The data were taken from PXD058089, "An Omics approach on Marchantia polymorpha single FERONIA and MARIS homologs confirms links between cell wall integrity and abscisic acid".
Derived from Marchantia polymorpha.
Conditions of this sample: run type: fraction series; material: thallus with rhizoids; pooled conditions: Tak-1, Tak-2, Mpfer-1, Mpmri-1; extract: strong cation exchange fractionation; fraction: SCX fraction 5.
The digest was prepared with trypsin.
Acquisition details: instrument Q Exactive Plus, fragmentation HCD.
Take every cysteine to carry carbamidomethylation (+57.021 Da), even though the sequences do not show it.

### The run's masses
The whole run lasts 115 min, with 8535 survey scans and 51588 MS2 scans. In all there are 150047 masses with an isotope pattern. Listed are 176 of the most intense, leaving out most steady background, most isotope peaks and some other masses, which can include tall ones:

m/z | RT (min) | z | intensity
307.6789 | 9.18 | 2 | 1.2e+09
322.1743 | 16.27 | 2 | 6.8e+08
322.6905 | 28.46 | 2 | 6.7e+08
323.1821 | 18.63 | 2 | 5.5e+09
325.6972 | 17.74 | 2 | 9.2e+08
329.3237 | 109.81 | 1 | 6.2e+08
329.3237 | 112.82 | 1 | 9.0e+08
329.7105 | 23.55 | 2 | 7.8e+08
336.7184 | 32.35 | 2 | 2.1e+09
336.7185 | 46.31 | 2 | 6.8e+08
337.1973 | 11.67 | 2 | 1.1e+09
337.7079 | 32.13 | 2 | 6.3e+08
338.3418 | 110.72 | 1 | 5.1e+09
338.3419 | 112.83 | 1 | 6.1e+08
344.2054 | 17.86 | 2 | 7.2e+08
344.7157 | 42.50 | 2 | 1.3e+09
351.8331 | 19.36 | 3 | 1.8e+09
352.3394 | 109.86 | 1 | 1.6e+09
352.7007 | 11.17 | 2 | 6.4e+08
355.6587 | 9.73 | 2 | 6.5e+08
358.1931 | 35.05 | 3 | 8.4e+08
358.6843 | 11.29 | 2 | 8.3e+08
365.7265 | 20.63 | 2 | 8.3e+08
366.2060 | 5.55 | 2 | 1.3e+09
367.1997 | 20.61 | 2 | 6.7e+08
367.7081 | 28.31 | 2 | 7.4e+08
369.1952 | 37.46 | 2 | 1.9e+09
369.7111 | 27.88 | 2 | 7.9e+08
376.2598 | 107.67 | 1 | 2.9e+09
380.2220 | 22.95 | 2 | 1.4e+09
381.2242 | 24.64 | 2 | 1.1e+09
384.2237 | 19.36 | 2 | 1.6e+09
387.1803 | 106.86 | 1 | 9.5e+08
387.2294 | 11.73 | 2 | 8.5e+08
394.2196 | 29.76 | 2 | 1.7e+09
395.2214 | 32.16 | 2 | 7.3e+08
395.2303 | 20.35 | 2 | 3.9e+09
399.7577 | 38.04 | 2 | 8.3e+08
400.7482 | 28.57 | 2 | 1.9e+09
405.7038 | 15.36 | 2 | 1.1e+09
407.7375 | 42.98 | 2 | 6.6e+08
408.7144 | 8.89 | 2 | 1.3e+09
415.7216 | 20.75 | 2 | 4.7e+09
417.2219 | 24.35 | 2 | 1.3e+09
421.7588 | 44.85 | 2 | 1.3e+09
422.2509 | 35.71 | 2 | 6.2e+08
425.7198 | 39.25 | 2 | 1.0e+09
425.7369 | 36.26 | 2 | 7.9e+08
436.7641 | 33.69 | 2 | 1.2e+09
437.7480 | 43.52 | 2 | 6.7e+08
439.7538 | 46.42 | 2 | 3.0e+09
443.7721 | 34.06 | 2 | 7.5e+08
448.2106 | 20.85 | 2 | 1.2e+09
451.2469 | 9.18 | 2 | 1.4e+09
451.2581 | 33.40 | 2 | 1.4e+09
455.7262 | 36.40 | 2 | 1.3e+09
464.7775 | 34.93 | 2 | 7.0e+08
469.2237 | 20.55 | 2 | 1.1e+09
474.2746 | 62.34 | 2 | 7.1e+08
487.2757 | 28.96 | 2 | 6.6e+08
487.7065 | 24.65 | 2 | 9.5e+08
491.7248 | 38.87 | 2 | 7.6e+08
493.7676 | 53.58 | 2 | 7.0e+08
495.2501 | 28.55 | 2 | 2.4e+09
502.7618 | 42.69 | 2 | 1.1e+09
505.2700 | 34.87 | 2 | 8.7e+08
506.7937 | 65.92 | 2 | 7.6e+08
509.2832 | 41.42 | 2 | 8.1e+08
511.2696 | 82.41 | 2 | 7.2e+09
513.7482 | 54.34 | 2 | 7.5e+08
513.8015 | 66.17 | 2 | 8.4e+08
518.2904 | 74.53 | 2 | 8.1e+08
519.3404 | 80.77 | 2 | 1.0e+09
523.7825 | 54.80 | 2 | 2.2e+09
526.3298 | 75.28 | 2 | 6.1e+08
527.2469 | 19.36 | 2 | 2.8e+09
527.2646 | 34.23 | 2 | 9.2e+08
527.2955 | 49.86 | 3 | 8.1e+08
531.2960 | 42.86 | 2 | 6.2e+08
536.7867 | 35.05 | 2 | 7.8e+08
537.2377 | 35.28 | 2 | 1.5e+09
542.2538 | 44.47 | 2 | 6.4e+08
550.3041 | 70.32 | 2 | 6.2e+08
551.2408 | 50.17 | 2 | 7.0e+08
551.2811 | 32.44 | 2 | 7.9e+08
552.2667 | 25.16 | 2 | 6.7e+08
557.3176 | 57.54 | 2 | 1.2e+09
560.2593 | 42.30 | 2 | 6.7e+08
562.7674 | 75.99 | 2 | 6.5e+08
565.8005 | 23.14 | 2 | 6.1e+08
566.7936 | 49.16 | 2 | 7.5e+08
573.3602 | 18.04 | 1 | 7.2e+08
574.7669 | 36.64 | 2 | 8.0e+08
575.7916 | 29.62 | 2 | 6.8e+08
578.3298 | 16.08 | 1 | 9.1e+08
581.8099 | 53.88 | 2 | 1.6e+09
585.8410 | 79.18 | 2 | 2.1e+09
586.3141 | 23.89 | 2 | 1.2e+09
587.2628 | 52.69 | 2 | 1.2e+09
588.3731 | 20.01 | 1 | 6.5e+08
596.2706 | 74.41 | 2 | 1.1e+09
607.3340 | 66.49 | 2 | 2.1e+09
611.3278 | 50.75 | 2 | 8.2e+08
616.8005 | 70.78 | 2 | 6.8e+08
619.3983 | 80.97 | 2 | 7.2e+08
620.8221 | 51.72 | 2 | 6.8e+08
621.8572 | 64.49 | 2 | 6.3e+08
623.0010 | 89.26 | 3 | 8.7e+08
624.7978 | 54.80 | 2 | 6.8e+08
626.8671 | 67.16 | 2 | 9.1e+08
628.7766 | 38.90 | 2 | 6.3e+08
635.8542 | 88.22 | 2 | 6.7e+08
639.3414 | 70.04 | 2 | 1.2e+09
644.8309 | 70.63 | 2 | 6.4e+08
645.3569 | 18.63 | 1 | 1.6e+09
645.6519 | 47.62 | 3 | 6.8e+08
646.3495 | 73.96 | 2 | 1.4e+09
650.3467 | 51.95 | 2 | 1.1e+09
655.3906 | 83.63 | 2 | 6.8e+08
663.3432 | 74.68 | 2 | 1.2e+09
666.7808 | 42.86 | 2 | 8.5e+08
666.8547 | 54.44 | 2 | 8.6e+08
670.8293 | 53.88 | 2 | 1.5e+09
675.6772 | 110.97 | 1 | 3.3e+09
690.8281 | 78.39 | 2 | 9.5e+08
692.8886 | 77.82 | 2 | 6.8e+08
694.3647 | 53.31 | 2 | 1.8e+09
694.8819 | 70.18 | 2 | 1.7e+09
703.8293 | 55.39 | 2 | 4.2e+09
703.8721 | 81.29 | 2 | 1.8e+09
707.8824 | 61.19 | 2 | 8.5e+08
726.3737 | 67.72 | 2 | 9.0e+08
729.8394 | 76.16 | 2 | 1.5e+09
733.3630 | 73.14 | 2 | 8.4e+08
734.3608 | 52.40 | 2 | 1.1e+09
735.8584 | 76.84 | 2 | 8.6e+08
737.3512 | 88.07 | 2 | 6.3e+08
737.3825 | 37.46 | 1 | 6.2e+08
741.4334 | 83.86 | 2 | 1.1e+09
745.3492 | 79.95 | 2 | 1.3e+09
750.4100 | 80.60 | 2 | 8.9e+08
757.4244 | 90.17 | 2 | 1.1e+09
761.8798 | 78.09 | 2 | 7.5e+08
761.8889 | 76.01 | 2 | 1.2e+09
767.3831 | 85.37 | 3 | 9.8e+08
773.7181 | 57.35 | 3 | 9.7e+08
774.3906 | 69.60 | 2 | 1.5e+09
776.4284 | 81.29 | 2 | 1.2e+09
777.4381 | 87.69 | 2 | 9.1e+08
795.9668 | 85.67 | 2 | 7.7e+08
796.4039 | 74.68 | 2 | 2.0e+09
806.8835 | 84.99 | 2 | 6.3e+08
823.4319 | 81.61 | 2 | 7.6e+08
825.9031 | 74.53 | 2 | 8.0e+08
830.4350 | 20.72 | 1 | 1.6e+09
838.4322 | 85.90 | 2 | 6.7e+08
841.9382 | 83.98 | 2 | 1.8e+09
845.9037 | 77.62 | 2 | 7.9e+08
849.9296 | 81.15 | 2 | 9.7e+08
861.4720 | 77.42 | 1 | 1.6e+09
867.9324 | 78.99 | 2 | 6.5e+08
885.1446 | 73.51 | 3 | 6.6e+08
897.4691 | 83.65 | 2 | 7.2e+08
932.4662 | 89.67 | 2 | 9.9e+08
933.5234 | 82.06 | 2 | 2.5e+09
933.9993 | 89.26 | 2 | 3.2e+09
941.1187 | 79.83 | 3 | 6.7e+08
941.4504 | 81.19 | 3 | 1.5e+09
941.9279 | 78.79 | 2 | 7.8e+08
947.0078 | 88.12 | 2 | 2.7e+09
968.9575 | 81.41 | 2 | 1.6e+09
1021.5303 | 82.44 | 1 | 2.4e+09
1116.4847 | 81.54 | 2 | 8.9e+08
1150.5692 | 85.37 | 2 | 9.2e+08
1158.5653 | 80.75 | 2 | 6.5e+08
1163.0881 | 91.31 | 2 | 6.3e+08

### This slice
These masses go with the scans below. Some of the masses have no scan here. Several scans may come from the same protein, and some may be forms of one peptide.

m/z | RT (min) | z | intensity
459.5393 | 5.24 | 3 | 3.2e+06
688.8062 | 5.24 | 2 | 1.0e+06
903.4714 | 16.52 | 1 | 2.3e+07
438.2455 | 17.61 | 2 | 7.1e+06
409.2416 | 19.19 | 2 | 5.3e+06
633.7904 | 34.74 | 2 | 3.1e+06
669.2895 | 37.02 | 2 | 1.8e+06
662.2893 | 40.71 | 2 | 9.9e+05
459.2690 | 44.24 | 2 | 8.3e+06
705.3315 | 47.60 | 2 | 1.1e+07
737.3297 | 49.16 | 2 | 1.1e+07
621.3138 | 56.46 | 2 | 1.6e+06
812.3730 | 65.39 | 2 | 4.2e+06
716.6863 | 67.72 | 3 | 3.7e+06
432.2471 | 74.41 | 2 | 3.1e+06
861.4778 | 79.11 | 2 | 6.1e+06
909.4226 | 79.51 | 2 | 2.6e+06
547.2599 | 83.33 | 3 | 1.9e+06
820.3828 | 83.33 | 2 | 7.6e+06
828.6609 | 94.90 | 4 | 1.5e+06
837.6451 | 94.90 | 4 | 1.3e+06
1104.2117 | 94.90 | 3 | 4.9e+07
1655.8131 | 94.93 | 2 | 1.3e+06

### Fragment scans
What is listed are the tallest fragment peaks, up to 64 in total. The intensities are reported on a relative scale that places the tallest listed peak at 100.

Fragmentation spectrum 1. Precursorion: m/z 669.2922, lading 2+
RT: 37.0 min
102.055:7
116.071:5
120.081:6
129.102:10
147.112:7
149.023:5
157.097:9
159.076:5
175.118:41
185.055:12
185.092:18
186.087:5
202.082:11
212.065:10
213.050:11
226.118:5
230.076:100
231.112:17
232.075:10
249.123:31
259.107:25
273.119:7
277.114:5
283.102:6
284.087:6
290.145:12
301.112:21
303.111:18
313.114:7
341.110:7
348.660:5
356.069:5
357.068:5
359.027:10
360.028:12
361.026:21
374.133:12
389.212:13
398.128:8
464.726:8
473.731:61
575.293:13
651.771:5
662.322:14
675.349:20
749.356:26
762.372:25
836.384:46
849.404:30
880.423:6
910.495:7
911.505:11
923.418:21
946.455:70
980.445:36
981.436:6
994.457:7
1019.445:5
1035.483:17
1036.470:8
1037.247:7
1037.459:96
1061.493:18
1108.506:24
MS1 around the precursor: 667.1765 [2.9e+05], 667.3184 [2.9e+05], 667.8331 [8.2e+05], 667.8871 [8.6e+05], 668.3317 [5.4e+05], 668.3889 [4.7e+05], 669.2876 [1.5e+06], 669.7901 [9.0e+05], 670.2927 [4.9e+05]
Peaks accounted for: 175.12 y1 +R, 290.15 y2 +D, 389.21 y3 +V, 575.29 y4 +W, 662.32 y5 +S, 749.36 y6 +S, 836.38 y7 +S, 923.42 y8 +S, 980.45 y9 +G, 1037.46 y10 +G, 1108.51 y11 +A, 230.08 b2 +DN, 301.11 b3 +A, 1019.45 y10-18, 212.07 b2-18, 213.05 b2-17, 283.10 b3-18, 284.09 b3-17, 341.11 b4-17, 398.13 b5-17, 202.08 a2, 273.12 a3, 186.09 internal NA
First choice: DNAGGSSSSWVDR (99%)
From: Zinc finger CCCH domain-containing protein 19 (Mp_4g08690, A0AAF6B7U4)

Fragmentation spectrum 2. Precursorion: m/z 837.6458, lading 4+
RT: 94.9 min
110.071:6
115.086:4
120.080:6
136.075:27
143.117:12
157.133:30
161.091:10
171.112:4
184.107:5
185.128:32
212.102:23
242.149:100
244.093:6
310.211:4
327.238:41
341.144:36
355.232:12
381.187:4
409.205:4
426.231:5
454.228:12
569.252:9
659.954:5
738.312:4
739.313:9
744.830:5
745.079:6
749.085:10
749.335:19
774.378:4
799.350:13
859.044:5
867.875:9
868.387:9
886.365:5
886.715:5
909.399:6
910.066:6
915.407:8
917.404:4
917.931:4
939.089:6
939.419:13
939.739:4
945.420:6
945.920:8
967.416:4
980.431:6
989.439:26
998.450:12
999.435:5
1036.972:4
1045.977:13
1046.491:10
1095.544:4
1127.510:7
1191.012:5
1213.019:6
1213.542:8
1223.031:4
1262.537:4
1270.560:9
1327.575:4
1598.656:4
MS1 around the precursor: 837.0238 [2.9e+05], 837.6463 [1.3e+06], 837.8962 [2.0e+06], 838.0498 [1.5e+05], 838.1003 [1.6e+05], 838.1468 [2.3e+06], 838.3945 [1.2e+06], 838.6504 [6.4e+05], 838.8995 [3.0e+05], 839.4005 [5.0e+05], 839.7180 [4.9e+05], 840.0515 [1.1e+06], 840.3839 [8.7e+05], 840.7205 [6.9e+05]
Peaks accounted for: 161.09 y2 +AA, 867.88 y17^2, 917.40 y18^2 +V, 945.92 y19^2 +G, 989.44 y20^2 +S, 1045.98 y21^2 +L, 1127.51 y22^2 +Y, 1270.56 y25^2 +DGN, 185.13 b2 +AL, 242.15 b3 +G, 355.23 b4 +L, 980.43 y20-18^2, 1036.97 y21-18^2, 157.13 a2, 327.24 a4, 143.12 internal LG-28, 171.11 internal LG, 184.11 internal PN-28, 212.10 internal PN, 244.09 internal NE, 341.14 internal PNE, 381.19 internal SGVH, 454.23 internal LPNE, 569.25 internal PNEID, 110.07 imm(H), 136.08 imm(Y)
First choice: ALGLPNEIDGNYLSGVHPELVLASADDETSAAA with a calcium ion in place of two protons (+37.947 Da) (unlocalised) (40%)
From: Thiamine thiazole synthase, chloroplastic (THI1, A0A176WS53), if the peptide is right

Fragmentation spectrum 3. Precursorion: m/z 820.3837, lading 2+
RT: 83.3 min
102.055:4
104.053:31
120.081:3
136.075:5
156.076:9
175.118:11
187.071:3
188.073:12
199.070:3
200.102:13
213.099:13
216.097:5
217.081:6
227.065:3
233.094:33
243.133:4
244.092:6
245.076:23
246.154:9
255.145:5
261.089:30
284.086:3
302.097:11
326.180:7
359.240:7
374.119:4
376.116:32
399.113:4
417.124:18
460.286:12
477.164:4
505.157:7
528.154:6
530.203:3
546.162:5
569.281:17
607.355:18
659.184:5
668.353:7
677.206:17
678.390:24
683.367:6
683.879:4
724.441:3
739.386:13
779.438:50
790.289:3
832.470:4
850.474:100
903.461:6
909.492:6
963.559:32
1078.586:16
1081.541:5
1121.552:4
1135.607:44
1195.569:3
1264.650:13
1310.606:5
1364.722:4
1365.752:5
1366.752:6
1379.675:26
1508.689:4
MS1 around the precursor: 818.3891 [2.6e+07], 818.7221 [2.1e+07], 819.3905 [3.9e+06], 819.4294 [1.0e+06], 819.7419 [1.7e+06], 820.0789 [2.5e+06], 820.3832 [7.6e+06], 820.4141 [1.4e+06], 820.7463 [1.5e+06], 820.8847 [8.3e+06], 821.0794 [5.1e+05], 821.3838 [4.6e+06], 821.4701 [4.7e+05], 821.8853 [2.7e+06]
Peaks accounted for: 175.12 y1 +R, 246.15 y2 +A, 359.24 y3 +L, 460.29 y4 +T, 607.36 y5 +F, 678.39 y6 +A, 779.44 y7 +T, 850.47 y8 +A, 963.56 y9 +I, 1078.59 y10 +D, 1135.61 y11 +G, 1264.65 y12 +E, 1379.68 y13 +D, 261.09 b2 +ME, 376.12 b3 +D, 505.16 b4 +E, 677.21 b6 +GD, 790.29 b7 +I, 832.47 y8-18, 233.09 a2, 477.16 a4, 187.07 internal EG, 217.08 internal ED-28, 227.07 internal ED-18, 245.08 internal ED, 284.09 internal DEG-18, 302.10 internal DEG, 374.12 internal EDE, 417.12 internal DEGD, 102.06 imm(E), 104.05 imm(M), 120.08 imm(F)
First choice: MEDEGDIATAFTLAR (99%)
From: ribose-phosphate diphosphokinase (Mp_6g01710, A0AAF6BMI0)

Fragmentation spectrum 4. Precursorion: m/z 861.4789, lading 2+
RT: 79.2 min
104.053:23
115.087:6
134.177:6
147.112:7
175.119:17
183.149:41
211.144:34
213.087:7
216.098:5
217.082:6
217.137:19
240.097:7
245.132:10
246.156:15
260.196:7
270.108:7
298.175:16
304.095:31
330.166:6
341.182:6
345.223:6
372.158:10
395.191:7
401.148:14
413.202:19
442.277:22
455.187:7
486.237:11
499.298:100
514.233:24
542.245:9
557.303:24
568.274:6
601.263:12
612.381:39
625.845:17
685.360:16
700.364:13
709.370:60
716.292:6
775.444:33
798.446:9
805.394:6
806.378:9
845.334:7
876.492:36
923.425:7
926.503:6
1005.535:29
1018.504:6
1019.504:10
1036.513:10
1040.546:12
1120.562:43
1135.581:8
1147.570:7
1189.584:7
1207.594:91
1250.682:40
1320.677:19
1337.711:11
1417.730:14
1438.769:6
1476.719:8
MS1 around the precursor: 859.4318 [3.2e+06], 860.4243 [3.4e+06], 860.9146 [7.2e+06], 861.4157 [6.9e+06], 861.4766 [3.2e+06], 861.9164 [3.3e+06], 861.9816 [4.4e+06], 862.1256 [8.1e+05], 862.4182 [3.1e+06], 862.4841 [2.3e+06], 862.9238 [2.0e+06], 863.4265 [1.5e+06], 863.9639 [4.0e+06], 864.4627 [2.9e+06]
Peaks accounted for: 175.12 y1 +R, 246.16 y2 +A, 345.22 y3 +V, 557.30 y5 +PD, 685.36 y6 +Q, 798.45 y7 +I, 926.50 y8 +Q, 1040.55 y9 +N, 1250.68 y11 +PI, 625.85 y11^2, 1337.71 y12 +S, 1438.77 y13 +T, 1320.68 y12-17
First choice: IGITSPINQIQPDVAR (99%)
From: Zinc finger CCCH domain-containing protein 19 (Mp_4g08690, A0AAF6B7U4)
Probably mixed in: MGDPLSDETYIGPVAR, charge 2, m/z 860.91; its peaks: 304.10 b3, 401.15 b4, 442.28 y4, 499.30 y5, 514.23 b5, 601.26 b6, 612.38 y6, 716.29 b7, 775.44 y7, 845.33 b8, 876.49 y8, 1005.54 y9, 1120.56 y10, 1207.59 y11, 1417.73 y13

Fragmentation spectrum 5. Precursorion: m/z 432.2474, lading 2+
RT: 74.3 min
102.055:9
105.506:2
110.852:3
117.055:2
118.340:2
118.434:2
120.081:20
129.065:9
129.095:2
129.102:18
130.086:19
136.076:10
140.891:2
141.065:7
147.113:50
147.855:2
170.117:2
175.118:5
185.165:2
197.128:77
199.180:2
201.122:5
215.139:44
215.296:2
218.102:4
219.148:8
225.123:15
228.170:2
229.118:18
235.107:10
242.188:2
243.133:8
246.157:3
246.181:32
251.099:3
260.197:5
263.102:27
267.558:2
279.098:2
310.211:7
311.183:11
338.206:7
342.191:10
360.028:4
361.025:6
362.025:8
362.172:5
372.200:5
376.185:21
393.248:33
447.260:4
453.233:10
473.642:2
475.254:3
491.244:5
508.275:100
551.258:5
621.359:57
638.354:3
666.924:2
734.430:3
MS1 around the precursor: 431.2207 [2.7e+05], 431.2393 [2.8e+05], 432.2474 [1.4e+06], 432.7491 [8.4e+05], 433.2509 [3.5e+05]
Peaks accounted for: 147.11 y1 +K, 246.18 y2 +V, 393.25 y3 +F, 508.28 y4 +D, 621.36 y5 +I, 311.18 y5^2, 243.13 b2 +EL, 129.10 y1-18, 130.09 y1-17, 228.17 y2-18, 491.24 y4-17, 225.12 b2-18, 338.21 b3-18, 453.23 b4-18, 102.06 a1, 215.14 a2, 201.12 internal ID-28, 229.12 internal ID, 235.11 internal DF-28, 263.10 internal DF, 362.17 internal DFV, 376.19 internal IDF, 475.25 internal IDFV, 120.08 imm(F)
First choice: ELIDFVK (98%)
From: Zinc finger CCCH domain-containing protein 19 (Mp_4g08690, A0AAF6B7U4)

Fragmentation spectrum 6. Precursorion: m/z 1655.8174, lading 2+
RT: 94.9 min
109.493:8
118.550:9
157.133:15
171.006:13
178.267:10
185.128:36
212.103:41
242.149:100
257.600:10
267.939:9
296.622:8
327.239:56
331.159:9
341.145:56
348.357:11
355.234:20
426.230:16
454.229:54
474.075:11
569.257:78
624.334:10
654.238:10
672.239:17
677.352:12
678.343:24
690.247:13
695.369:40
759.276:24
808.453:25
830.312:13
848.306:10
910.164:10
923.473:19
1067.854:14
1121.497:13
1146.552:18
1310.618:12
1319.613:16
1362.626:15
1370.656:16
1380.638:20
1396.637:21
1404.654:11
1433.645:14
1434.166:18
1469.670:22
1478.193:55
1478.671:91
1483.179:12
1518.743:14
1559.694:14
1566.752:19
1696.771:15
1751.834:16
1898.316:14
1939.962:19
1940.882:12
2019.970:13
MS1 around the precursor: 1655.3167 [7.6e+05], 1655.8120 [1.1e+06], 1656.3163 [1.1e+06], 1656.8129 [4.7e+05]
Peaks accounted for: 1121.50 y12, 1478.19 y29^2, 185.13 b2 +AL, 242.15 b3 +G, 355.23 b4 +L, 695.37 b7 +PNE, 808.45 b8 +I, 923.47 b9 +D, 1469.67 y29-17^2, 677.35 b7-18, 678.34 b7-17, 1566.75 b31-17^2, 157.13 a2, 327.24 a4, 331.16 internal TSAA, 341.15 internal PNE, 454.23 internal LPNE, 569.26 internal PNEID
First choice: ALGLPNEIDGNYLSGVHPELVLASADDETSAAA with an M+1 precursor (80%) or ALGLPNEIDGN(deam)YLSGVHPELVLASADDETSAAA (5%)
The 1 Da shift has two readings: isotope or deamidation.
From: Thiamine thiazole synthase, chloroplastic (THI1, A0A176WS53)

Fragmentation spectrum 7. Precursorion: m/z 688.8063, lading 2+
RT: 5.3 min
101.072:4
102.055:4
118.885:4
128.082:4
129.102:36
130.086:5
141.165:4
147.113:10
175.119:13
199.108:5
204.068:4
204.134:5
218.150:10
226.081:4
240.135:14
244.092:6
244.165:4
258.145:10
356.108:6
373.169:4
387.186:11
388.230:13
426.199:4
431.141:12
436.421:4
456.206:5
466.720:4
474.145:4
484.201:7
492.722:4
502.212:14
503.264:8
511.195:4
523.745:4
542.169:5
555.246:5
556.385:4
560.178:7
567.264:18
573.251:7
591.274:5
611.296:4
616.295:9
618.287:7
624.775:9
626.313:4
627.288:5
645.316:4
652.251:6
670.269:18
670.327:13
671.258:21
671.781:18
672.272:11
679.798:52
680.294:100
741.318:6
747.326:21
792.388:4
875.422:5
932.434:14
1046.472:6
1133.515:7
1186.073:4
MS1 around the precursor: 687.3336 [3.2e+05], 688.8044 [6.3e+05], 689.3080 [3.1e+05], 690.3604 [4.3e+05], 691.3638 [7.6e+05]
Peaks accounted for: 175.12 y1 +R, 388.23 y3 +NV, 503.26 y4 +D, 618.29 y5 +D, 747.33 y6 +E, 875.42 y7 +K, 932.43 y8 +G, 466.72 y8^2, 1046.47 y9 +N, 523.75 y9^2, 1133.52 y10 +S, 567.26 y10^2, 624.78 y11^2 +D, 244.09 b2 +QD, 226.08 b2-18, 741.32 b7-18, 101.07 a1, 679.80 parent-18^2, 680.29 parent-17^2, 240.14 internal KE-18, 258.15 internal KE, 373.17 internal KED, 474.15 internal EDDN, 102.06 imm(E)
First choice: QDSNGKEDDNVR (99%)
From: Zinc finger CCCH domain-containing protein 19 (Mp_4g08690, A0AAF6B7U4)

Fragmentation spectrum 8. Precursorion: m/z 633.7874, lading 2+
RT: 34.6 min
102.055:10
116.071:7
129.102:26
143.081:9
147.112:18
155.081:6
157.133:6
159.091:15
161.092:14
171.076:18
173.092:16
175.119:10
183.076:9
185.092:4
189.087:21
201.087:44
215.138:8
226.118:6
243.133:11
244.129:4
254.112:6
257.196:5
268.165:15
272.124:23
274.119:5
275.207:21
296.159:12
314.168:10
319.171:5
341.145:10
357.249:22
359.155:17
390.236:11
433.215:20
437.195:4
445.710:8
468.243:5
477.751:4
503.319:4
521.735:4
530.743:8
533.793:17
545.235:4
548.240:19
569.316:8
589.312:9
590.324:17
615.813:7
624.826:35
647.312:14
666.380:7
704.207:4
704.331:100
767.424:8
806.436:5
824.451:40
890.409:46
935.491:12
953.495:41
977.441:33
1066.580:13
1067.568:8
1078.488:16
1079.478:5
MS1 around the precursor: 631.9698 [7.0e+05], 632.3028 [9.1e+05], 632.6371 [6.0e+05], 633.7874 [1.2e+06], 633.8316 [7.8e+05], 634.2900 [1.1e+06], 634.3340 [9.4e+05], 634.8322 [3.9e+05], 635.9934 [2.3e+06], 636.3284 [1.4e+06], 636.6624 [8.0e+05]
Peaks accounted for: 175.12 y1 +R, 319.17 y3 +GS, 433.22 y4 +N, 548.24 y5 +D, 647.31 y6 +V, 704.33 y7 +G, 890.41 y8 +W, 445.71 y8^2, 977.44 y9 +S, 1078.49 y10 +T, 189.09 b2 +ST, 437.20 y8-17^2, 530.74 y10-18^2, 171.08 b2-18, 272.12 b3-18, 359.16 b4-18, 545.24 b5-18, 161.09 a2, 274.12 internal SW, 159.09 imm(W)
First choice: STTSWGVDNGSR (99%)
From: Zinc finger CCCH domain-containing protein 19 (Mp_4g08690, A0AAF6B7U4)
Probably mixed in: EAIEGTYIDKK, charge 2, m/z 633.83; its peaks: 147.11 y1, 201.09 b2, 275.21 y2, 314.17 b3, 390.24 y3, 503.32 y4, 666.38 y5, 767.42 y6, 824.45 y7, 953.50 y8, 1066.58 y9

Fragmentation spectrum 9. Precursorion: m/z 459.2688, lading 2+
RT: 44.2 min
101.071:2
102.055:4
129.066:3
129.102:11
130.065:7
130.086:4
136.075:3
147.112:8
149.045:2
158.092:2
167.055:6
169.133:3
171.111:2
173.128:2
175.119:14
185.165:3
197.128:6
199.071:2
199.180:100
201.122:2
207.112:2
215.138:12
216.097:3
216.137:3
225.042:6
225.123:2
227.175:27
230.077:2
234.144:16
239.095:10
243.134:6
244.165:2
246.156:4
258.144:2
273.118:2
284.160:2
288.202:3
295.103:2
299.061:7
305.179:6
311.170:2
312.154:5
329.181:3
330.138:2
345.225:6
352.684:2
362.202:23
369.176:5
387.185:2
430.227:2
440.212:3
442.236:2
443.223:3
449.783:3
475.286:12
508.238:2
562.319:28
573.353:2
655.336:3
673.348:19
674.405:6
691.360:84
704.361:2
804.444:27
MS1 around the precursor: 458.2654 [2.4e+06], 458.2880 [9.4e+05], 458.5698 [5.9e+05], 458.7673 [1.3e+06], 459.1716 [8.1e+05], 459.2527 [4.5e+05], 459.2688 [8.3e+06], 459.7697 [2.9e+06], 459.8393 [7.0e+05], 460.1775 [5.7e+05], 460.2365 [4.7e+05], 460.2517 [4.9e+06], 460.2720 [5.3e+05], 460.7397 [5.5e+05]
Peaks accounted for: 147.11 y1 +K, 234.14 y2 +S, 305.18 y3 +A, 362.20 y4 +G, 475.29 y5 +L, 562.32 y6 +S, 691.36 y7 +E, 804.44 y8 +L, 227.18 b2 +LL, 129.10 y1-18, 130.09 y1-17, 216.14 y2-18, 673.35 y7-18, 199.18 a2, 101.07 internal GA-28, 129.07 internal GA, 171.11 internal LG, 173.13 internal SL-28, 201.12 internal SL, 215.14 internal LE-28, 216.10 internal GAS, 225.12 internal LE-18, 243.13 internal LE, 258.14 internal SLG, 329.18 internal SLGA, 387.19 internal ESLG, 102.06 imm(E)
First choice: LLESLGASK (99%)
From: ribose-phosphate diphosphokinase (Mp_6g01710, A0AAF6BMI0)

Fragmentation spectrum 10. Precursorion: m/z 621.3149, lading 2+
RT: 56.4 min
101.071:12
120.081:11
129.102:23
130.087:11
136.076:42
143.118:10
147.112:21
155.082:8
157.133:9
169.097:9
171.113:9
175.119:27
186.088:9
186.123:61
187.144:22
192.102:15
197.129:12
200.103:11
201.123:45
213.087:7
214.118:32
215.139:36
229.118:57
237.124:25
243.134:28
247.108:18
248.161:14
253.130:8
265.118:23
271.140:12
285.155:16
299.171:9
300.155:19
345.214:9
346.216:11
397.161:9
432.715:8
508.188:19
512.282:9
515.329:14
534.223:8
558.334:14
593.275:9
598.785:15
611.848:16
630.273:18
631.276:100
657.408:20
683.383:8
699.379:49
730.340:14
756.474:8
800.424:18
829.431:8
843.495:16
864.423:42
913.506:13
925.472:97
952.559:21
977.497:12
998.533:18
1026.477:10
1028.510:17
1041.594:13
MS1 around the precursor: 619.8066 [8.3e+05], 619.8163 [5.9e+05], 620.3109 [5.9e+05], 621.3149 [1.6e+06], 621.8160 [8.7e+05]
Peaks accounted for: 175.12 y1 +R, 515.33 y5, 864.42 y8 +SM(ox)D, 432.72 y8^2, 265.12 b2 +YT, 800.42 y8-64, 913.51 y9-64, 247.11 b2-18, 237.12 a2, 136.08 imm(Y)
First choice: YTISM(ox)DGAVLR (90%)
From: Riboflavin biosynthesis protein PYRD, chloroplastic (MARPO_0008s0021, A0A2R6XMA8)

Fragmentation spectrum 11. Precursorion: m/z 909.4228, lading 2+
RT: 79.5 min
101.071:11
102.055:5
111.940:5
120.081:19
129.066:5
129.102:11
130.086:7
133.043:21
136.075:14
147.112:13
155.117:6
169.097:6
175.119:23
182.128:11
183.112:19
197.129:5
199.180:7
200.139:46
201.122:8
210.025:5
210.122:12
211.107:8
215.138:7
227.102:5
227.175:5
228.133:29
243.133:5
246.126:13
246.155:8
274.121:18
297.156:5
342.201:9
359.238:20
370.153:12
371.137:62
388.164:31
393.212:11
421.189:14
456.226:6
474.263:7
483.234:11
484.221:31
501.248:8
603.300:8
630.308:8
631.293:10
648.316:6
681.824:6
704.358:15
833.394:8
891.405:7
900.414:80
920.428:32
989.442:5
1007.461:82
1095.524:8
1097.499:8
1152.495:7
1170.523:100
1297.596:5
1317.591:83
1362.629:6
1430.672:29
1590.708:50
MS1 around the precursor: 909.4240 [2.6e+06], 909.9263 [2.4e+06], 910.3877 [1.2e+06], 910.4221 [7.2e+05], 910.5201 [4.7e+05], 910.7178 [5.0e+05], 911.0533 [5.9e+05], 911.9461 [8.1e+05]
Peaks accounted for: 175.12 y1 +R, 246.16 y2 +A, 359.24 y3 +L, 474.26 y4 +D, 603.30 y5 +E, 704.36 y6 +T, 833.39 y7 +E, 920.43 y8 +S, 1007.46 y9 +S, 1170.52 y10 +Y, 1317.59 y11 +F, 1430.67 y12 +L, 1590.71 y13 +C, 228.13 b2 +QV, 388.16 b3 +C, 501.25 b4 +L, 648.32 b5 +F, 989.44 y9-18, 210.12 b2-18, 211.11 b2-17, 370.15 b3-18, 371.14 b3-17, 483.23 b4-18, 484.22 b4-17, 630.31 b5-18, 631.29 b5-17, 101.07 a1, 200.14 a2, 900.41 parent-18^2, 246.13 internal CL-28, 274.12 internal CL, 421.19 internal CLF, 102.06 imm(E), 120.08 imm(F), 133.04 imm(C(cam)), 136.08 imm(Y)
First choice: QVCLFYSSETEDLAR (99%)
From: ribose-phosphate diphosphokinase (Mp_6g01710, A0AAF6BMI0)

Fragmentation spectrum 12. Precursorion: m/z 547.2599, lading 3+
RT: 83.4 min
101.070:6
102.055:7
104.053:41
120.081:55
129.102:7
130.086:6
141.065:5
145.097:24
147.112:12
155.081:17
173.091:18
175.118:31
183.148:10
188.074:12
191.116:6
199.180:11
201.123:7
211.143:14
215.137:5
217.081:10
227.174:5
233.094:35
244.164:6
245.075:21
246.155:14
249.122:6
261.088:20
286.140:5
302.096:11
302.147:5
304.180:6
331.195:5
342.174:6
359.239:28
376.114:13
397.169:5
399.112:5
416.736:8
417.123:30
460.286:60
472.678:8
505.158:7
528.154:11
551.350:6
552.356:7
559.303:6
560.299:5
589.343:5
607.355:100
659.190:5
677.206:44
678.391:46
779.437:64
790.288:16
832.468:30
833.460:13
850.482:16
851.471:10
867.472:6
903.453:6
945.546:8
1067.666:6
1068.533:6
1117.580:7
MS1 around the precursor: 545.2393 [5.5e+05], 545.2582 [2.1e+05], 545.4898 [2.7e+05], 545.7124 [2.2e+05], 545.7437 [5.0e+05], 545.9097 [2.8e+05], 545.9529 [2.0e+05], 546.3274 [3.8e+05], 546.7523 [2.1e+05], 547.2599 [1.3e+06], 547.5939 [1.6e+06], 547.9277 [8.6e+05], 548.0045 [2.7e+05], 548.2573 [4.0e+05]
The same neutral mass as scan 3, at another charge and at about the same time. The peaks in common include scan 3's y1, y2, y3, y4, y5, y6, y7 and y8.
Peaks accounted for: 175.12 y1 +R, 246.16 y2 +A, 359.24 y3 +L, 460.29 y4 +T, 607.36 y5 +F, 304.18 y5^2, 678.39 y6 +A, 779.44 y7 +T, 850.48 y8 +A, 261.09 b2 +ME, 376.11 b3 +D, 505.16 b4 +E, 677.21 b6 +GD, 790.29 b7 +I, 589.34 y5-18, 832.47 y8-18, 416.74 y8-18^2, 945.55 y9-18, 559.30 y11-18^2, 659.19 b6-18, 233.09 a2, 145.10 internal AT-28, 155.08 internal AT-18, 173.09 internal AT, 215.14 internal TL, 217.08 internal ED-28, 245.08 internal ED, 249.12 internal FT, 286.14 internal GDI, 302.10 internal DEG, 417.12 internal DEGD, 102.06 imm(E), 104.05 imm(M), 120.08 imm(F)
First choice: MEDEGDIATAFTLAR (99%)
From: ribose-phosphate diphosphokinase (Mp_6g01710, A0AAF6BMI0)

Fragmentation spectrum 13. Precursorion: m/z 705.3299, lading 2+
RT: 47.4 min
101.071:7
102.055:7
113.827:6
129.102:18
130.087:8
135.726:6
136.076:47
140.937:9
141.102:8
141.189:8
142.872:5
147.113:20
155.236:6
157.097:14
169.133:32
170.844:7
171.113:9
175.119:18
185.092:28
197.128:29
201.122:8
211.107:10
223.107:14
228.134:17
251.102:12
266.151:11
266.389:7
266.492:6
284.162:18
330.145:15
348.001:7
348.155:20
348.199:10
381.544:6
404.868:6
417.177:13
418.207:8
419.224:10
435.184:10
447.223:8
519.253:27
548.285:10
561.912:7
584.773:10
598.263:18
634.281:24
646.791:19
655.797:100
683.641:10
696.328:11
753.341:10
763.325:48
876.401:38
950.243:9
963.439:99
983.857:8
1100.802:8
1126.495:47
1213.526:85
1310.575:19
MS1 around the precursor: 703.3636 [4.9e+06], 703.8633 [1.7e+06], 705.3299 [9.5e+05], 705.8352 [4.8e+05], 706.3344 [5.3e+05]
Peaks accounted for: 175.12 y1 +R, 418.21 y3 +NE, 519.25 y4 +T, 634.28 y5 +D, 763.33 y6 +E, 876.40 y7 +I, 963.44 y8 +S, 1126.50 y9 +Y, 1213.53 y10 +S, 1310.58 y11 +P, 655.80 y11^2, 197.13 b2 +VP, 284.16 b3 +S, 447.22 b4 +Y, 598.26 y10-18^2, 646.79 y11-18^2, 266.15 b3-18, 169.13 a2, 696.33 parent-18^2, 157.10 internal PS-28, 185.09 internal PS, 201.12 internal SI, 223.11 internal SY-28, 251.10 internal SY, 330.15 internal PSY-18, 348.16 internal PSY, 435.18 internal PSYS, 102.06 imm(E), 136.08 imm(Y)
First choice: VPSYSIEDTNER (99%)
From: Zinc finger CCCH domain-containing protein 19 (Mp_4g08690, A0AAF6B7U4)

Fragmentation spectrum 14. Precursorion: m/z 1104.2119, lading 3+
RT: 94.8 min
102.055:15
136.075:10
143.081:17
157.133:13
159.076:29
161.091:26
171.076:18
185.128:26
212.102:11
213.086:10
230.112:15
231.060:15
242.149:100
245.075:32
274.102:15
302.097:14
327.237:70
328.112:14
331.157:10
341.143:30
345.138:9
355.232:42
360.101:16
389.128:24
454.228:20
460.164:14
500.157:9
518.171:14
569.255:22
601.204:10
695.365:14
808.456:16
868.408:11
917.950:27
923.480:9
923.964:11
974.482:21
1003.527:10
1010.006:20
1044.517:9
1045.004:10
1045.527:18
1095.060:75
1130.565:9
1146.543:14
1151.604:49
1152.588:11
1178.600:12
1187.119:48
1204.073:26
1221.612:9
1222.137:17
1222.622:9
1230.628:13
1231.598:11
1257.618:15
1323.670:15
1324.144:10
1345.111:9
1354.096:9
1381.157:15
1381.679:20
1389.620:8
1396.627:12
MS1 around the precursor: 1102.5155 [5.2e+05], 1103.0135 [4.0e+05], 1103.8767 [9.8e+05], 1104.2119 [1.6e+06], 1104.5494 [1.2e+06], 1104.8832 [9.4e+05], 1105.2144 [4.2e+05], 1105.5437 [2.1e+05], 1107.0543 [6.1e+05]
Peaks accounted for: 161.09 y2 +AA, 185.13 b2 +AL, 242.15 b3 +G, 355.23 b4 +L, 695.37 b7 +PNE, 808.46 b8 +I, 923.48 b9 +D, 1045.53 b20^2, 1095.06 b21^2 +V, 1151.60 b22^2 +L, 1187.12 b23^2 +A, 1230.63 b24^2 +S, 1323.67 b26^2 +AD, 143.08 y2-18, 1178.60 b23-17^2, 157.13 a2, 327.24 a4, 159.08 internal AS, 212.10 internal PN, 230.11 internal ASA, 231.06 internal DD, 245.08 internal DE, 274.10 internal SAD, 302.10 internal ADD, 331.16 internal TSAA, 341.14 internal PNE, 345.14 internal ASAD, 360.10 internal DDE, 389.13 internal SADD, 454.23 internal LPNE, 569.26 internal PNEID, 102.06 imm(E), 136.08 imm(Y)
First choice: ALGLPNEIDGNYLSGVHPELVLASADDETSAAA with an M+1 precursor (90%)
From: Thiamine thiazole synthase, chloroplastic (THI1, A0A176WS53)

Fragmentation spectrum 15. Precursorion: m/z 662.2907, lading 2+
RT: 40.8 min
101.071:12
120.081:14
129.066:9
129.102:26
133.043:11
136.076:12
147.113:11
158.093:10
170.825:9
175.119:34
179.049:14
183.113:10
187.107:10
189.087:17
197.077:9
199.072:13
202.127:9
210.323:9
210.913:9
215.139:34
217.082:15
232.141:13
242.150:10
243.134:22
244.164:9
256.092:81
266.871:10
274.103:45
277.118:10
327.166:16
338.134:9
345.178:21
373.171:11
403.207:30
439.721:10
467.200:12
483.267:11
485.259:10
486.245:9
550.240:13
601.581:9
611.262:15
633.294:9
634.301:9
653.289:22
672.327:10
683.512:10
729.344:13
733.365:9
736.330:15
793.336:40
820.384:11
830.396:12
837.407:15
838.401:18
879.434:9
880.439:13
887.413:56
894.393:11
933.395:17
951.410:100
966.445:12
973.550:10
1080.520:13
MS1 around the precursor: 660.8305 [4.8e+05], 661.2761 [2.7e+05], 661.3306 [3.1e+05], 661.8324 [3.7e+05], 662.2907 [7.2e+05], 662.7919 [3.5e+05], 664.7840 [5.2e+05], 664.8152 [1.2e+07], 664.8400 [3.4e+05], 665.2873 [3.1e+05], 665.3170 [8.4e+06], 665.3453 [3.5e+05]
Peaks accounted for: 175.12 y1 +R, 232.14 y2 +G, 403.21 y4 +GN, 550.24 y5 +M(ox), 793.34 y7 +GW, 894.39 y8 +T, 951.41 y9 +G, 217.08 b2 +DT, 274.10 b3 +G, 373.17 b4 +V, 158.09 y1-17, 486.25 y5-64, 729.34 y7-64, 887.41 y9-64, 933.40 y9-18, 467.20 y9-18^2, 199.07 b2-18, 256.09 b3-18, 189.09 a2, 345.18 a4, 653.29 parent-18^2
First choice: DTGVGTGWM(ox)GNGR (99%)
From: Zinc finger CCCH domain-containing protein 19 (Mp_4g08690, A0AAF6B7U4)

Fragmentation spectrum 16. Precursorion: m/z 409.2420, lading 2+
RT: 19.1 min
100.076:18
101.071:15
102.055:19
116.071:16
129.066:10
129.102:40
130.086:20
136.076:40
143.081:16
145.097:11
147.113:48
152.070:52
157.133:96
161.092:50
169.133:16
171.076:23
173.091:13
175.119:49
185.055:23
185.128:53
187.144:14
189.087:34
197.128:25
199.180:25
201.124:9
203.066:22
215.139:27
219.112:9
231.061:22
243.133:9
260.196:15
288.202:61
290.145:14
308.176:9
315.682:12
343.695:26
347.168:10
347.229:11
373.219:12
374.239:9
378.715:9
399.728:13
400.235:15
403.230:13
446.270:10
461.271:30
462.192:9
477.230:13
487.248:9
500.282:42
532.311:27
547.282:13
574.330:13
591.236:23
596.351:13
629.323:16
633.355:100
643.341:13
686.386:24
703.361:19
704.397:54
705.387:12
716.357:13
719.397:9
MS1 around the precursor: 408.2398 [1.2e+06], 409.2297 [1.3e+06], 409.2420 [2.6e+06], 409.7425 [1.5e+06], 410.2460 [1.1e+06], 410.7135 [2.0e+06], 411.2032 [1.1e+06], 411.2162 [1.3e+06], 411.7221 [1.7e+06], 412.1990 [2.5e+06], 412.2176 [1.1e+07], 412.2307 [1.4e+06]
Peaks accounted for: 147.11 y1 +K, 260.20 y2 +L, 374.24 y3 +N, 461.27 y4 +S, 532.31 y5 +A, 633.36 y6 +T, 704.40 y7 +A, 185.13 b2 +LA, 129.10 y1-18, 130.09 y1-17, 308.18 y6-18^2, 686.39 y7-18, 343.70 y7-18^2, 157.13 a2, 400.24 parent-18^2
First choice: LATASNLK (99%)
From: Zinc finger CCCH domain-containing protein 19 (Mp_4g08690, A0AAF6B7U4)
Probably mixed in: TSEPDLR, charge 2, m/z 409.21; its peaks: 175.12 y1, 189.09 b2, 288.20 y2, 403.23 y3, 500.28 y4, 629.32 y5, 716.36 y6

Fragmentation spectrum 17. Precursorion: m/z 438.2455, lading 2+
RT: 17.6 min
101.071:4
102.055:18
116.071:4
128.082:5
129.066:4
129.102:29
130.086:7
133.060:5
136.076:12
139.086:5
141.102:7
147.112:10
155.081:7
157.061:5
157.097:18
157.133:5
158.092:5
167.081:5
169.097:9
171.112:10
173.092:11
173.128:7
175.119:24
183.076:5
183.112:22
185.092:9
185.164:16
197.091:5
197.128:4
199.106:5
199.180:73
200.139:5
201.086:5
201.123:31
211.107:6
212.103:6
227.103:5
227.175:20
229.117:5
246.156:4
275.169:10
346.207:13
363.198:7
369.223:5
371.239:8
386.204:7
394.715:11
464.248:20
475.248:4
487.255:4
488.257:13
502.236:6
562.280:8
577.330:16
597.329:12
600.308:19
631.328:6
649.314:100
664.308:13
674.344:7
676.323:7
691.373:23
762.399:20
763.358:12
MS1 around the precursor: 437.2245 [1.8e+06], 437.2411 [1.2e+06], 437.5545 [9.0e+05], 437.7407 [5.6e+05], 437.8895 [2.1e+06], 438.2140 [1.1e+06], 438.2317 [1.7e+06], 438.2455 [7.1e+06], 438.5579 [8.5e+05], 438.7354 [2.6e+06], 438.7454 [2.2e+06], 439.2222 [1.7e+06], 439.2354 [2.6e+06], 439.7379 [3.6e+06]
Peaks accounted for: 147.11 y1 +K, 275.17 y3 +GA, 346.21 y4 +A, 475.25 y5 +E, 562.28 y6 +S, 649.31 y7 +S, 762.40 y8 +L, 227.18 b2 +LL, 129.10 y1-18, 130.09 y1-17, 200.14 y2-18, 201.12 y2-17, 199.18 a2, 102.06 imm(E)
First choice: LLSSEAGAK (99%)
From: Riboflavin biosynthesis protein PYRD, chloroplastic (MARPO_0008s0021, A0A2R6XMA8)

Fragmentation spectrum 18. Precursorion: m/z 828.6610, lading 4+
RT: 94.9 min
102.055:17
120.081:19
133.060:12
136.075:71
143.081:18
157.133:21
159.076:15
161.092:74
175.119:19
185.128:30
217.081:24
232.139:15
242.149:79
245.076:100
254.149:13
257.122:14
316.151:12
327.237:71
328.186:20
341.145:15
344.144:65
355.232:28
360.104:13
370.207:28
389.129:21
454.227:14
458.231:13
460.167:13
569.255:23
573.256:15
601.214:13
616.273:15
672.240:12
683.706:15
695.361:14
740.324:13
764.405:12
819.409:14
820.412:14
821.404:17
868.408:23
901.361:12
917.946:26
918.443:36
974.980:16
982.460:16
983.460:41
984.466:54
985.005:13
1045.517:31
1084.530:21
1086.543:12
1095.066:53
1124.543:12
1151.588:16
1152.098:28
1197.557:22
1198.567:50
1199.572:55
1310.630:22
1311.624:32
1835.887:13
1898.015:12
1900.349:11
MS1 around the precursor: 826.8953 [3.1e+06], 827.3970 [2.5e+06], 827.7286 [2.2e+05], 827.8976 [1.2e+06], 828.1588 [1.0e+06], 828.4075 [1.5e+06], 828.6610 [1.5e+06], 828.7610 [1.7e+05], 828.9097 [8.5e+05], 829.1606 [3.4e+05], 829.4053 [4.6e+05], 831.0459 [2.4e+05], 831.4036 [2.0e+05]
Peaks accounted for: 161.09 y2 +AA, 185.13 b2 +AL, 242.15 b3 +G, 355.23 b4 +L, 695.36 b7 +PNE, 1045.52 b20^2, 1095.07 b21^2 +V, 1151.59 b22^2 +L, 143.08 y2-18, 917.95 y19-18^2, 1086.54 b21-17^2, 157.13 a2, 327.24 a4, 341.15 internal PNE, 360.10 internal DDE, 389.13 internal SADD, 454.23 internal LPNE, 569.26 internal PNEID, 102.06 imm(E), 136.08 imm(Y), 918.44 y19-18^2 iso1, 1152.10 b22^2 iso1
First choice: ALGLPNEIDGNYLSGVHPELVLASADDETSAAA with an M+2 precursor (90%)
From: Thiamine thiazole synthase, chloroplastic (THI1, A0A176WS53)

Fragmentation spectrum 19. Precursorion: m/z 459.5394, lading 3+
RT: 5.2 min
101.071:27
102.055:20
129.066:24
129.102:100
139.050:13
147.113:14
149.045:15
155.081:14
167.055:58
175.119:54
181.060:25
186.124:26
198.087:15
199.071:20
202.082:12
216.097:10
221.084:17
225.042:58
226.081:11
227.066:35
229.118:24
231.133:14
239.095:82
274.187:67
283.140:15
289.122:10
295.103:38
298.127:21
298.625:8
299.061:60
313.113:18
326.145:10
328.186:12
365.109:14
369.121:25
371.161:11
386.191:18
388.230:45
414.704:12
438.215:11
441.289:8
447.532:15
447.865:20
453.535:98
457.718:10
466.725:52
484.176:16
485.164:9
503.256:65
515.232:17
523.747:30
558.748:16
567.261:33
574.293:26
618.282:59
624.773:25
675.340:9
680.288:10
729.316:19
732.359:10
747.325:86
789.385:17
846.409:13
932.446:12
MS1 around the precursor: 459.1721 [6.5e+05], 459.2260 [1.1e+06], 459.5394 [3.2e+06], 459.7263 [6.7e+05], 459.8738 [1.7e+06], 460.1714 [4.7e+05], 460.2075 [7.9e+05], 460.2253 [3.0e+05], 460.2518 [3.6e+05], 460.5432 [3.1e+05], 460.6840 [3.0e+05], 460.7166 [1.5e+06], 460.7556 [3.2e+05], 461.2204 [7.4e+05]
The same neutral mass as scan 7, at another charge and at about the same time. Recurring here: that scan's y4, y5, y6, y8, y8^2, y9^2, y10^2 and y11^2.
Peaks accounted for: 175.12 y1 +R, 274.19 y2 +V, 388.23 y3 +N, 503.26 y4 +D, 618.28 y5 +D, 747.33 y6 +E, 438.22 y7^2 +K, 932.45 y8 +G, 466.73 y8^2, 523.75 y9^2 +N, 567.26 y10^2 +S, 624.77 y11^2 +D, 729.32 y6-18, 457.72 y8-18^2, 515.23 y9-17^2, 558.75 y10-17^2, 226.08 b2-18, 227.07 b2-17, 313.11 b3-18, 484.18 b5-18, 485.16 b5-17, 371.16 b7-18^2, 101.07 a1, 216.10 a2, 453.54 parent-18^3, 186.12 internal GK, 202.08 internal SN, 102.06 imm(E)
First choice: QDSNGKEDDNVR (99%)
From: Zinc finger CCCH domain-containing protein 19 (Mp_4g08690, A0AAF6B7U4)

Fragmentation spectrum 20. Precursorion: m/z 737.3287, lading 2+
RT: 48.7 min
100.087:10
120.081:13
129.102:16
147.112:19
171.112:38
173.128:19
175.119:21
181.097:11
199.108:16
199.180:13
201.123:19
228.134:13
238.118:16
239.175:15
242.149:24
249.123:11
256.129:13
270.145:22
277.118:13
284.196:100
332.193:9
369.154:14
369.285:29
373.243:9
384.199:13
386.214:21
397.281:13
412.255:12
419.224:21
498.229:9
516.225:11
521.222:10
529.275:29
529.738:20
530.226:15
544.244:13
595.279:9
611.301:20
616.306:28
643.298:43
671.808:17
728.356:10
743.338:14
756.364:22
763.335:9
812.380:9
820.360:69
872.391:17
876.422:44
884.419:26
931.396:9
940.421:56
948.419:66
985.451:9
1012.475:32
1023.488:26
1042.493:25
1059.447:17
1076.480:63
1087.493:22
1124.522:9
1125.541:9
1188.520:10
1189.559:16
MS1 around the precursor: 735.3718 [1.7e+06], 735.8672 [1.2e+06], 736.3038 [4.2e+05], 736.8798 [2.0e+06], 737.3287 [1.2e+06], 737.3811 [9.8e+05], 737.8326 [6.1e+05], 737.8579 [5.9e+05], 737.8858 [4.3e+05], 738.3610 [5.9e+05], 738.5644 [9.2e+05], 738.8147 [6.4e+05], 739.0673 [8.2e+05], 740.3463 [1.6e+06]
Peaks accounted for: 147.11 y1 +K, 332.19 y3 +GQ, 419.22 y4 +S, 940.42 y9, 1087.49 y10 +F, 544.24 y10^2, 643.30 y12^2 +PT, 671.81 y13^2 +G, 129.10 y1-18, 876.42 y9-64, 1023.49 y10-64, 611.30 y12-64^2, 369.15 b4-18, 516.23 b5-18, 120.08 imm(F)
First choice: MGPTFGAM(ox)M(ox)VSGQK (99%)
From: Thiamine thiazole synthase, chloroplastic (THI1, A0A176WS53)
Probably mixed in: IGLIQQGM(ox)SPQER, charge 2, m/z 736.88; its peaks: 171.11 b2, 175.12 y1, 284.20 b3, 397.28 b4, 529.28 y4, 616.31 y5, 763.34 y6, 820.36 y7, 948.42 y8, 1076.48 y9, 1189.56 y10

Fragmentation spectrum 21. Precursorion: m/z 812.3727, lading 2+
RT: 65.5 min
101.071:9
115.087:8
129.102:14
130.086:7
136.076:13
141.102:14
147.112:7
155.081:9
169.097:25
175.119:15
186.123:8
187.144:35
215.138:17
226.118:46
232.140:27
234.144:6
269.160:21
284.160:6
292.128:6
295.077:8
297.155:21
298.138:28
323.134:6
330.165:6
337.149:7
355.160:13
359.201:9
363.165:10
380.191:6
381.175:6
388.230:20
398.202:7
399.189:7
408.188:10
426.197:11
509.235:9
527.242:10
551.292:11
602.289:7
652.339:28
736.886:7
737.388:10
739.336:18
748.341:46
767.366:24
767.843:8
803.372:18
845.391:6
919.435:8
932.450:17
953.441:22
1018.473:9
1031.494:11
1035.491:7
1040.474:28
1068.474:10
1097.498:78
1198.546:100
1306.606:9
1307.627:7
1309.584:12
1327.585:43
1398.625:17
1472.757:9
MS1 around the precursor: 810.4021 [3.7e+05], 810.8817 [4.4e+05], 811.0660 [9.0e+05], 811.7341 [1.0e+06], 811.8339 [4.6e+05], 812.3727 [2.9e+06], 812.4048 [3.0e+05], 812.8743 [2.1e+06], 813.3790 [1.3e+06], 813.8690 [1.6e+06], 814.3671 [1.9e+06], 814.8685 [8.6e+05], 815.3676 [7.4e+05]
Peaks accounted for: 175.12 y1 +R, 232.14 y2 +G, 388.23 y4 +GV, 551.29 y5 +Y, 652.34 y6 +T, 767.37 y7 +D, 953.44 y8 +W, 1040.47 y9 +S, 1097.50 y10 +G, 1198.55 y11 +T, 1327.59 y12 +E, 1398.63 y13 +A, 748.34 y14^2 +P, 226.12 b3 +AGP, 297.16 b4 +A, 426.20 b5 +E, 527.24 b6 +T, 1309.58 y12-18, 739.34 y14-18^2, 767.84 y15-18^2, 408.19 b5-18, 509.24 b6-18, 101.07 a2, 269.16 a4, 398.20 a5, 803.37 parent-18^2, 141.10 internal PA-28, 155.08 internal GP, 169.10 internal PA, 298.14 internal PAE, 355.16 internal GPAE, 399.19 internal PAET, 136.08 imm(Y)
First choice: AGPAETGSWDTYGVGR (99%)
From: Zinc finger CCCH domain-containing protein 19 (Mp_4g08690, A0AAF6B7U4)

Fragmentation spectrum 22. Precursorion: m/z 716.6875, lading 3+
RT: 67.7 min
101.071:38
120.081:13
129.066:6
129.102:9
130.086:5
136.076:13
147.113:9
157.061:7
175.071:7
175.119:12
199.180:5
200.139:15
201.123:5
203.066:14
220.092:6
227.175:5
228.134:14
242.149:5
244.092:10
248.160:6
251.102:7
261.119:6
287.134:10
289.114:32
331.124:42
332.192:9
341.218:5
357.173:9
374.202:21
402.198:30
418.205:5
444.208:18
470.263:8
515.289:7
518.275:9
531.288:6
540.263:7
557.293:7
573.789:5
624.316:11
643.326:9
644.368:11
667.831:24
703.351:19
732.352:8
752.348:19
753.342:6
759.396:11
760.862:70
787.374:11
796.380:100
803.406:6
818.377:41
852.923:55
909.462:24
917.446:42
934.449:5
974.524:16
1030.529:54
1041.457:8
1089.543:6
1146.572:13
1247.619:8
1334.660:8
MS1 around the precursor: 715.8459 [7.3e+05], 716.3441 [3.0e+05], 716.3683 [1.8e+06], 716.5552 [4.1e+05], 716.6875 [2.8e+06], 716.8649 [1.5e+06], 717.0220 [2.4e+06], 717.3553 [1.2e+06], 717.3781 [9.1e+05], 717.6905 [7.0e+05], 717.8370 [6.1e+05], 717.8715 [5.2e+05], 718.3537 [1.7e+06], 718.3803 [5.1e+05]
Peaks accounted for: 175.12 y1 +R, 418.21 y3 +NE, 531.29 y4 +L, 644.37 y5 +L, 759.40 y6 +D, 974.52 y8 +SK, 1089.54 y9 +D, 1146.57 y10 +G, 573.79 y10^2, 1247.62 y11 +T, 624.32 y11^2, 1334.66 y12 +S, 667.83 y12^2, 732.35 y13^2 +E, 760.86 y14^2 +G, 796.38 y15^2 +A, 852.92 y16^2 +L, 909.46 y17^2 +L, 203.07 b2 +SD, 331.12 b3 +Q, 444.21 b4 +L, 557.29 b5 +L, 287.13 y2-17, 752.35 y14-17^2, 787.37 y15-18^2, 540.26 b5-17, 175.07 a2, 129.07 internal AG, 199.18 internal LL-28, 200.14 internal LN-28, 227.18 internal LL, 228.13 internal LN, 242.15 internal QL, 244.09 internal DQ, 341.22 internal LLN, 357.17 internal DQL, 470.26 internal DQLL, 101.07 imm(Q)
First choice: SDQLLAGESTGDSKDLLNER (99%)
From: Zinc finger CCCH domain-containing protein 19 (Mp_4g08690, A0AAF6B7U4)

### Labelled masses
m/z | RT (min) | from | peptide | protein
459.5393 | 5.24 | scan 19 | QDSNGKEDDNVR | Zinc finger CCCH domain-containing protein 19 (A0AAF6B7U4)
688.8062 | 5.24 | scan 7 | QDSNGKEDDNVR | Zinc finger CCCH domain-containing protein 19 (A0AAF6B7U4)
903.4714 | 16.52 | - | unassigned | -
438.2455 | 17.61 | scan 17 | LLSSEAGAK | Riboflavin biosynthesis protein PYRD, chloroplastic (A0A2R6XMA8)
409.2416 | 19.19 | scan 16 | LATASNLK | Zinc finger CCCH domain-containing protein 19 (A0AAF6B7U4)
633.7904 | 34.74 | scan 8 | STTSWGVDNGSR | Zinc finger CCCH domain-containing protein 19 (A0AAF6B7U4)
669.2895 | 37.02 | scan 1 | DNAGGSSSSWVDR | Zinc finger CCCH domain-containing protein 19 (A0AAF6B7U4)
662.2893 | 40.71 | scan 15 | DTGVGTGWM(ox)GNGR | Zinc finger CCCH domain-containing protein 19 (A0AAF6B7U4)
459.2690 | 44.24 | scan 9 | LLESLGASK | ribose-phosphate diphosphokinase (A0AAF6BMI0)
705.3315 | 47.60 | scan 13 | VPSYSIEDTNER | Zinc finger CCCH domain-containing protein 19 (A0AAF6B7U4)
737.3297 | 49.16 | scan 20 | MGPTFGAM(ox)M(ox)VSGQK | THI1
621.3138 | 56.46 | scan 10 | YTISM(ox)DGAVLR | Riboflavin biosynthesis protein PYRD, chloroplastic (A0A2R6XMA8)
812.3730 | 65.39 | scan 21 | AGPAETGSWDTYGVGR | Zinc finger CCCH domain-containing protein 19 (A0AAF6B7U4)
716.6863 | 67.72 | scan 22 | SDQLLAGESTGDSKDLLNER | Zinc finger CCCH domain-containing protein 19 (A0AAF6B7U4)
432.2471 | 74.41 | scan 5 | ELIDFVK | Zinc finger CCCH domain-containing protein 19 (A0AAF6B7U4)
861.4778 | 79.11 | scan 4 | IGITSPINQIQPDVAR | Zinc finger CCCH domain-containing protein 19 (A0AAF6B7U4)
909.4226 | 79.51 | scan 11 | QVCLFYSSETEDLAR | ribose-phosphate diphosphokinase (A0AAF6BMI0)
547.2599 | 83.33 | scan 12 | MEDEGDIATAFTLAR | ribose-phosphate diphosphokinase (A0AAF6BMI0)
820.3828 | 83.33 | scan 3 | MEDEGDIATAFTLAR | ribose-phosphate diphosphokinase (A0AAF6BMI0)
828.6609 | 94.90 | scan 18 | ALGLPNEIDGNYLSGVHPELVLASADDETSAAA with an M+2 precursor | THI1
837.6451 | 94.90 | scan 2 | ALGLPNEIDGNYLSGVHPELVLASADDETSAAA with a calcium ion in place of two protons (+37.947 Da); the site is not settled (only a guess) | THI1, if the peptide is right
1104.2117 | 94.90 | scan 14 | ALGLPNEIDGNYLSGVHPELVLASADDETSAAA with an M+1 precursor | THI1
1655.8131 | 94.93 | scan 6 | ALGLPNEIDGNYLSGVHPELVLASADDETSAAA with an M+1 precursor (uncertain) | THI1

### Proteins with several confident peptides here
- Scans 1, 4, 5, 7, 8, 13, 15, 16, 19, 21 and 22: 10 peptides of Zinc finger CCCH domain-containing protein 19 (Mp_4g08690, A0AAF6B7U4). These scans cover residues 253-264, 273-288, 457-476, 768-774, 1134-1141, 1191-1202, 1221-1233, 1423-1435, 1445-1456 and 1478-1493 of its 1620 residues.
- Scans 3, 9, 11 and 12: 3 peptides of ribose-phosphate diphosphokinase (Mp_6g01710, A0AAF6BMI0). These scans cover residues 137-151, 235-249 and 373-381 of its 446 residues.
- Scans 6, 14, 18 and 20: 2 peptides of Thiamine thiazole synthase, chloroplastic (THI1, A0A176WS53). These scans cover residues 306-319 and 327-359 of its 359 residues. Scan 2 may belong here too.
- Scans 10 and 17: 2 peptides of Riboflavin biosynthesis protein PYRD, chloroplastic (MARPO_0008s0021, A0A2R6XMA8). These scans cover residues 260-270 and 306-314 of its 476 residues.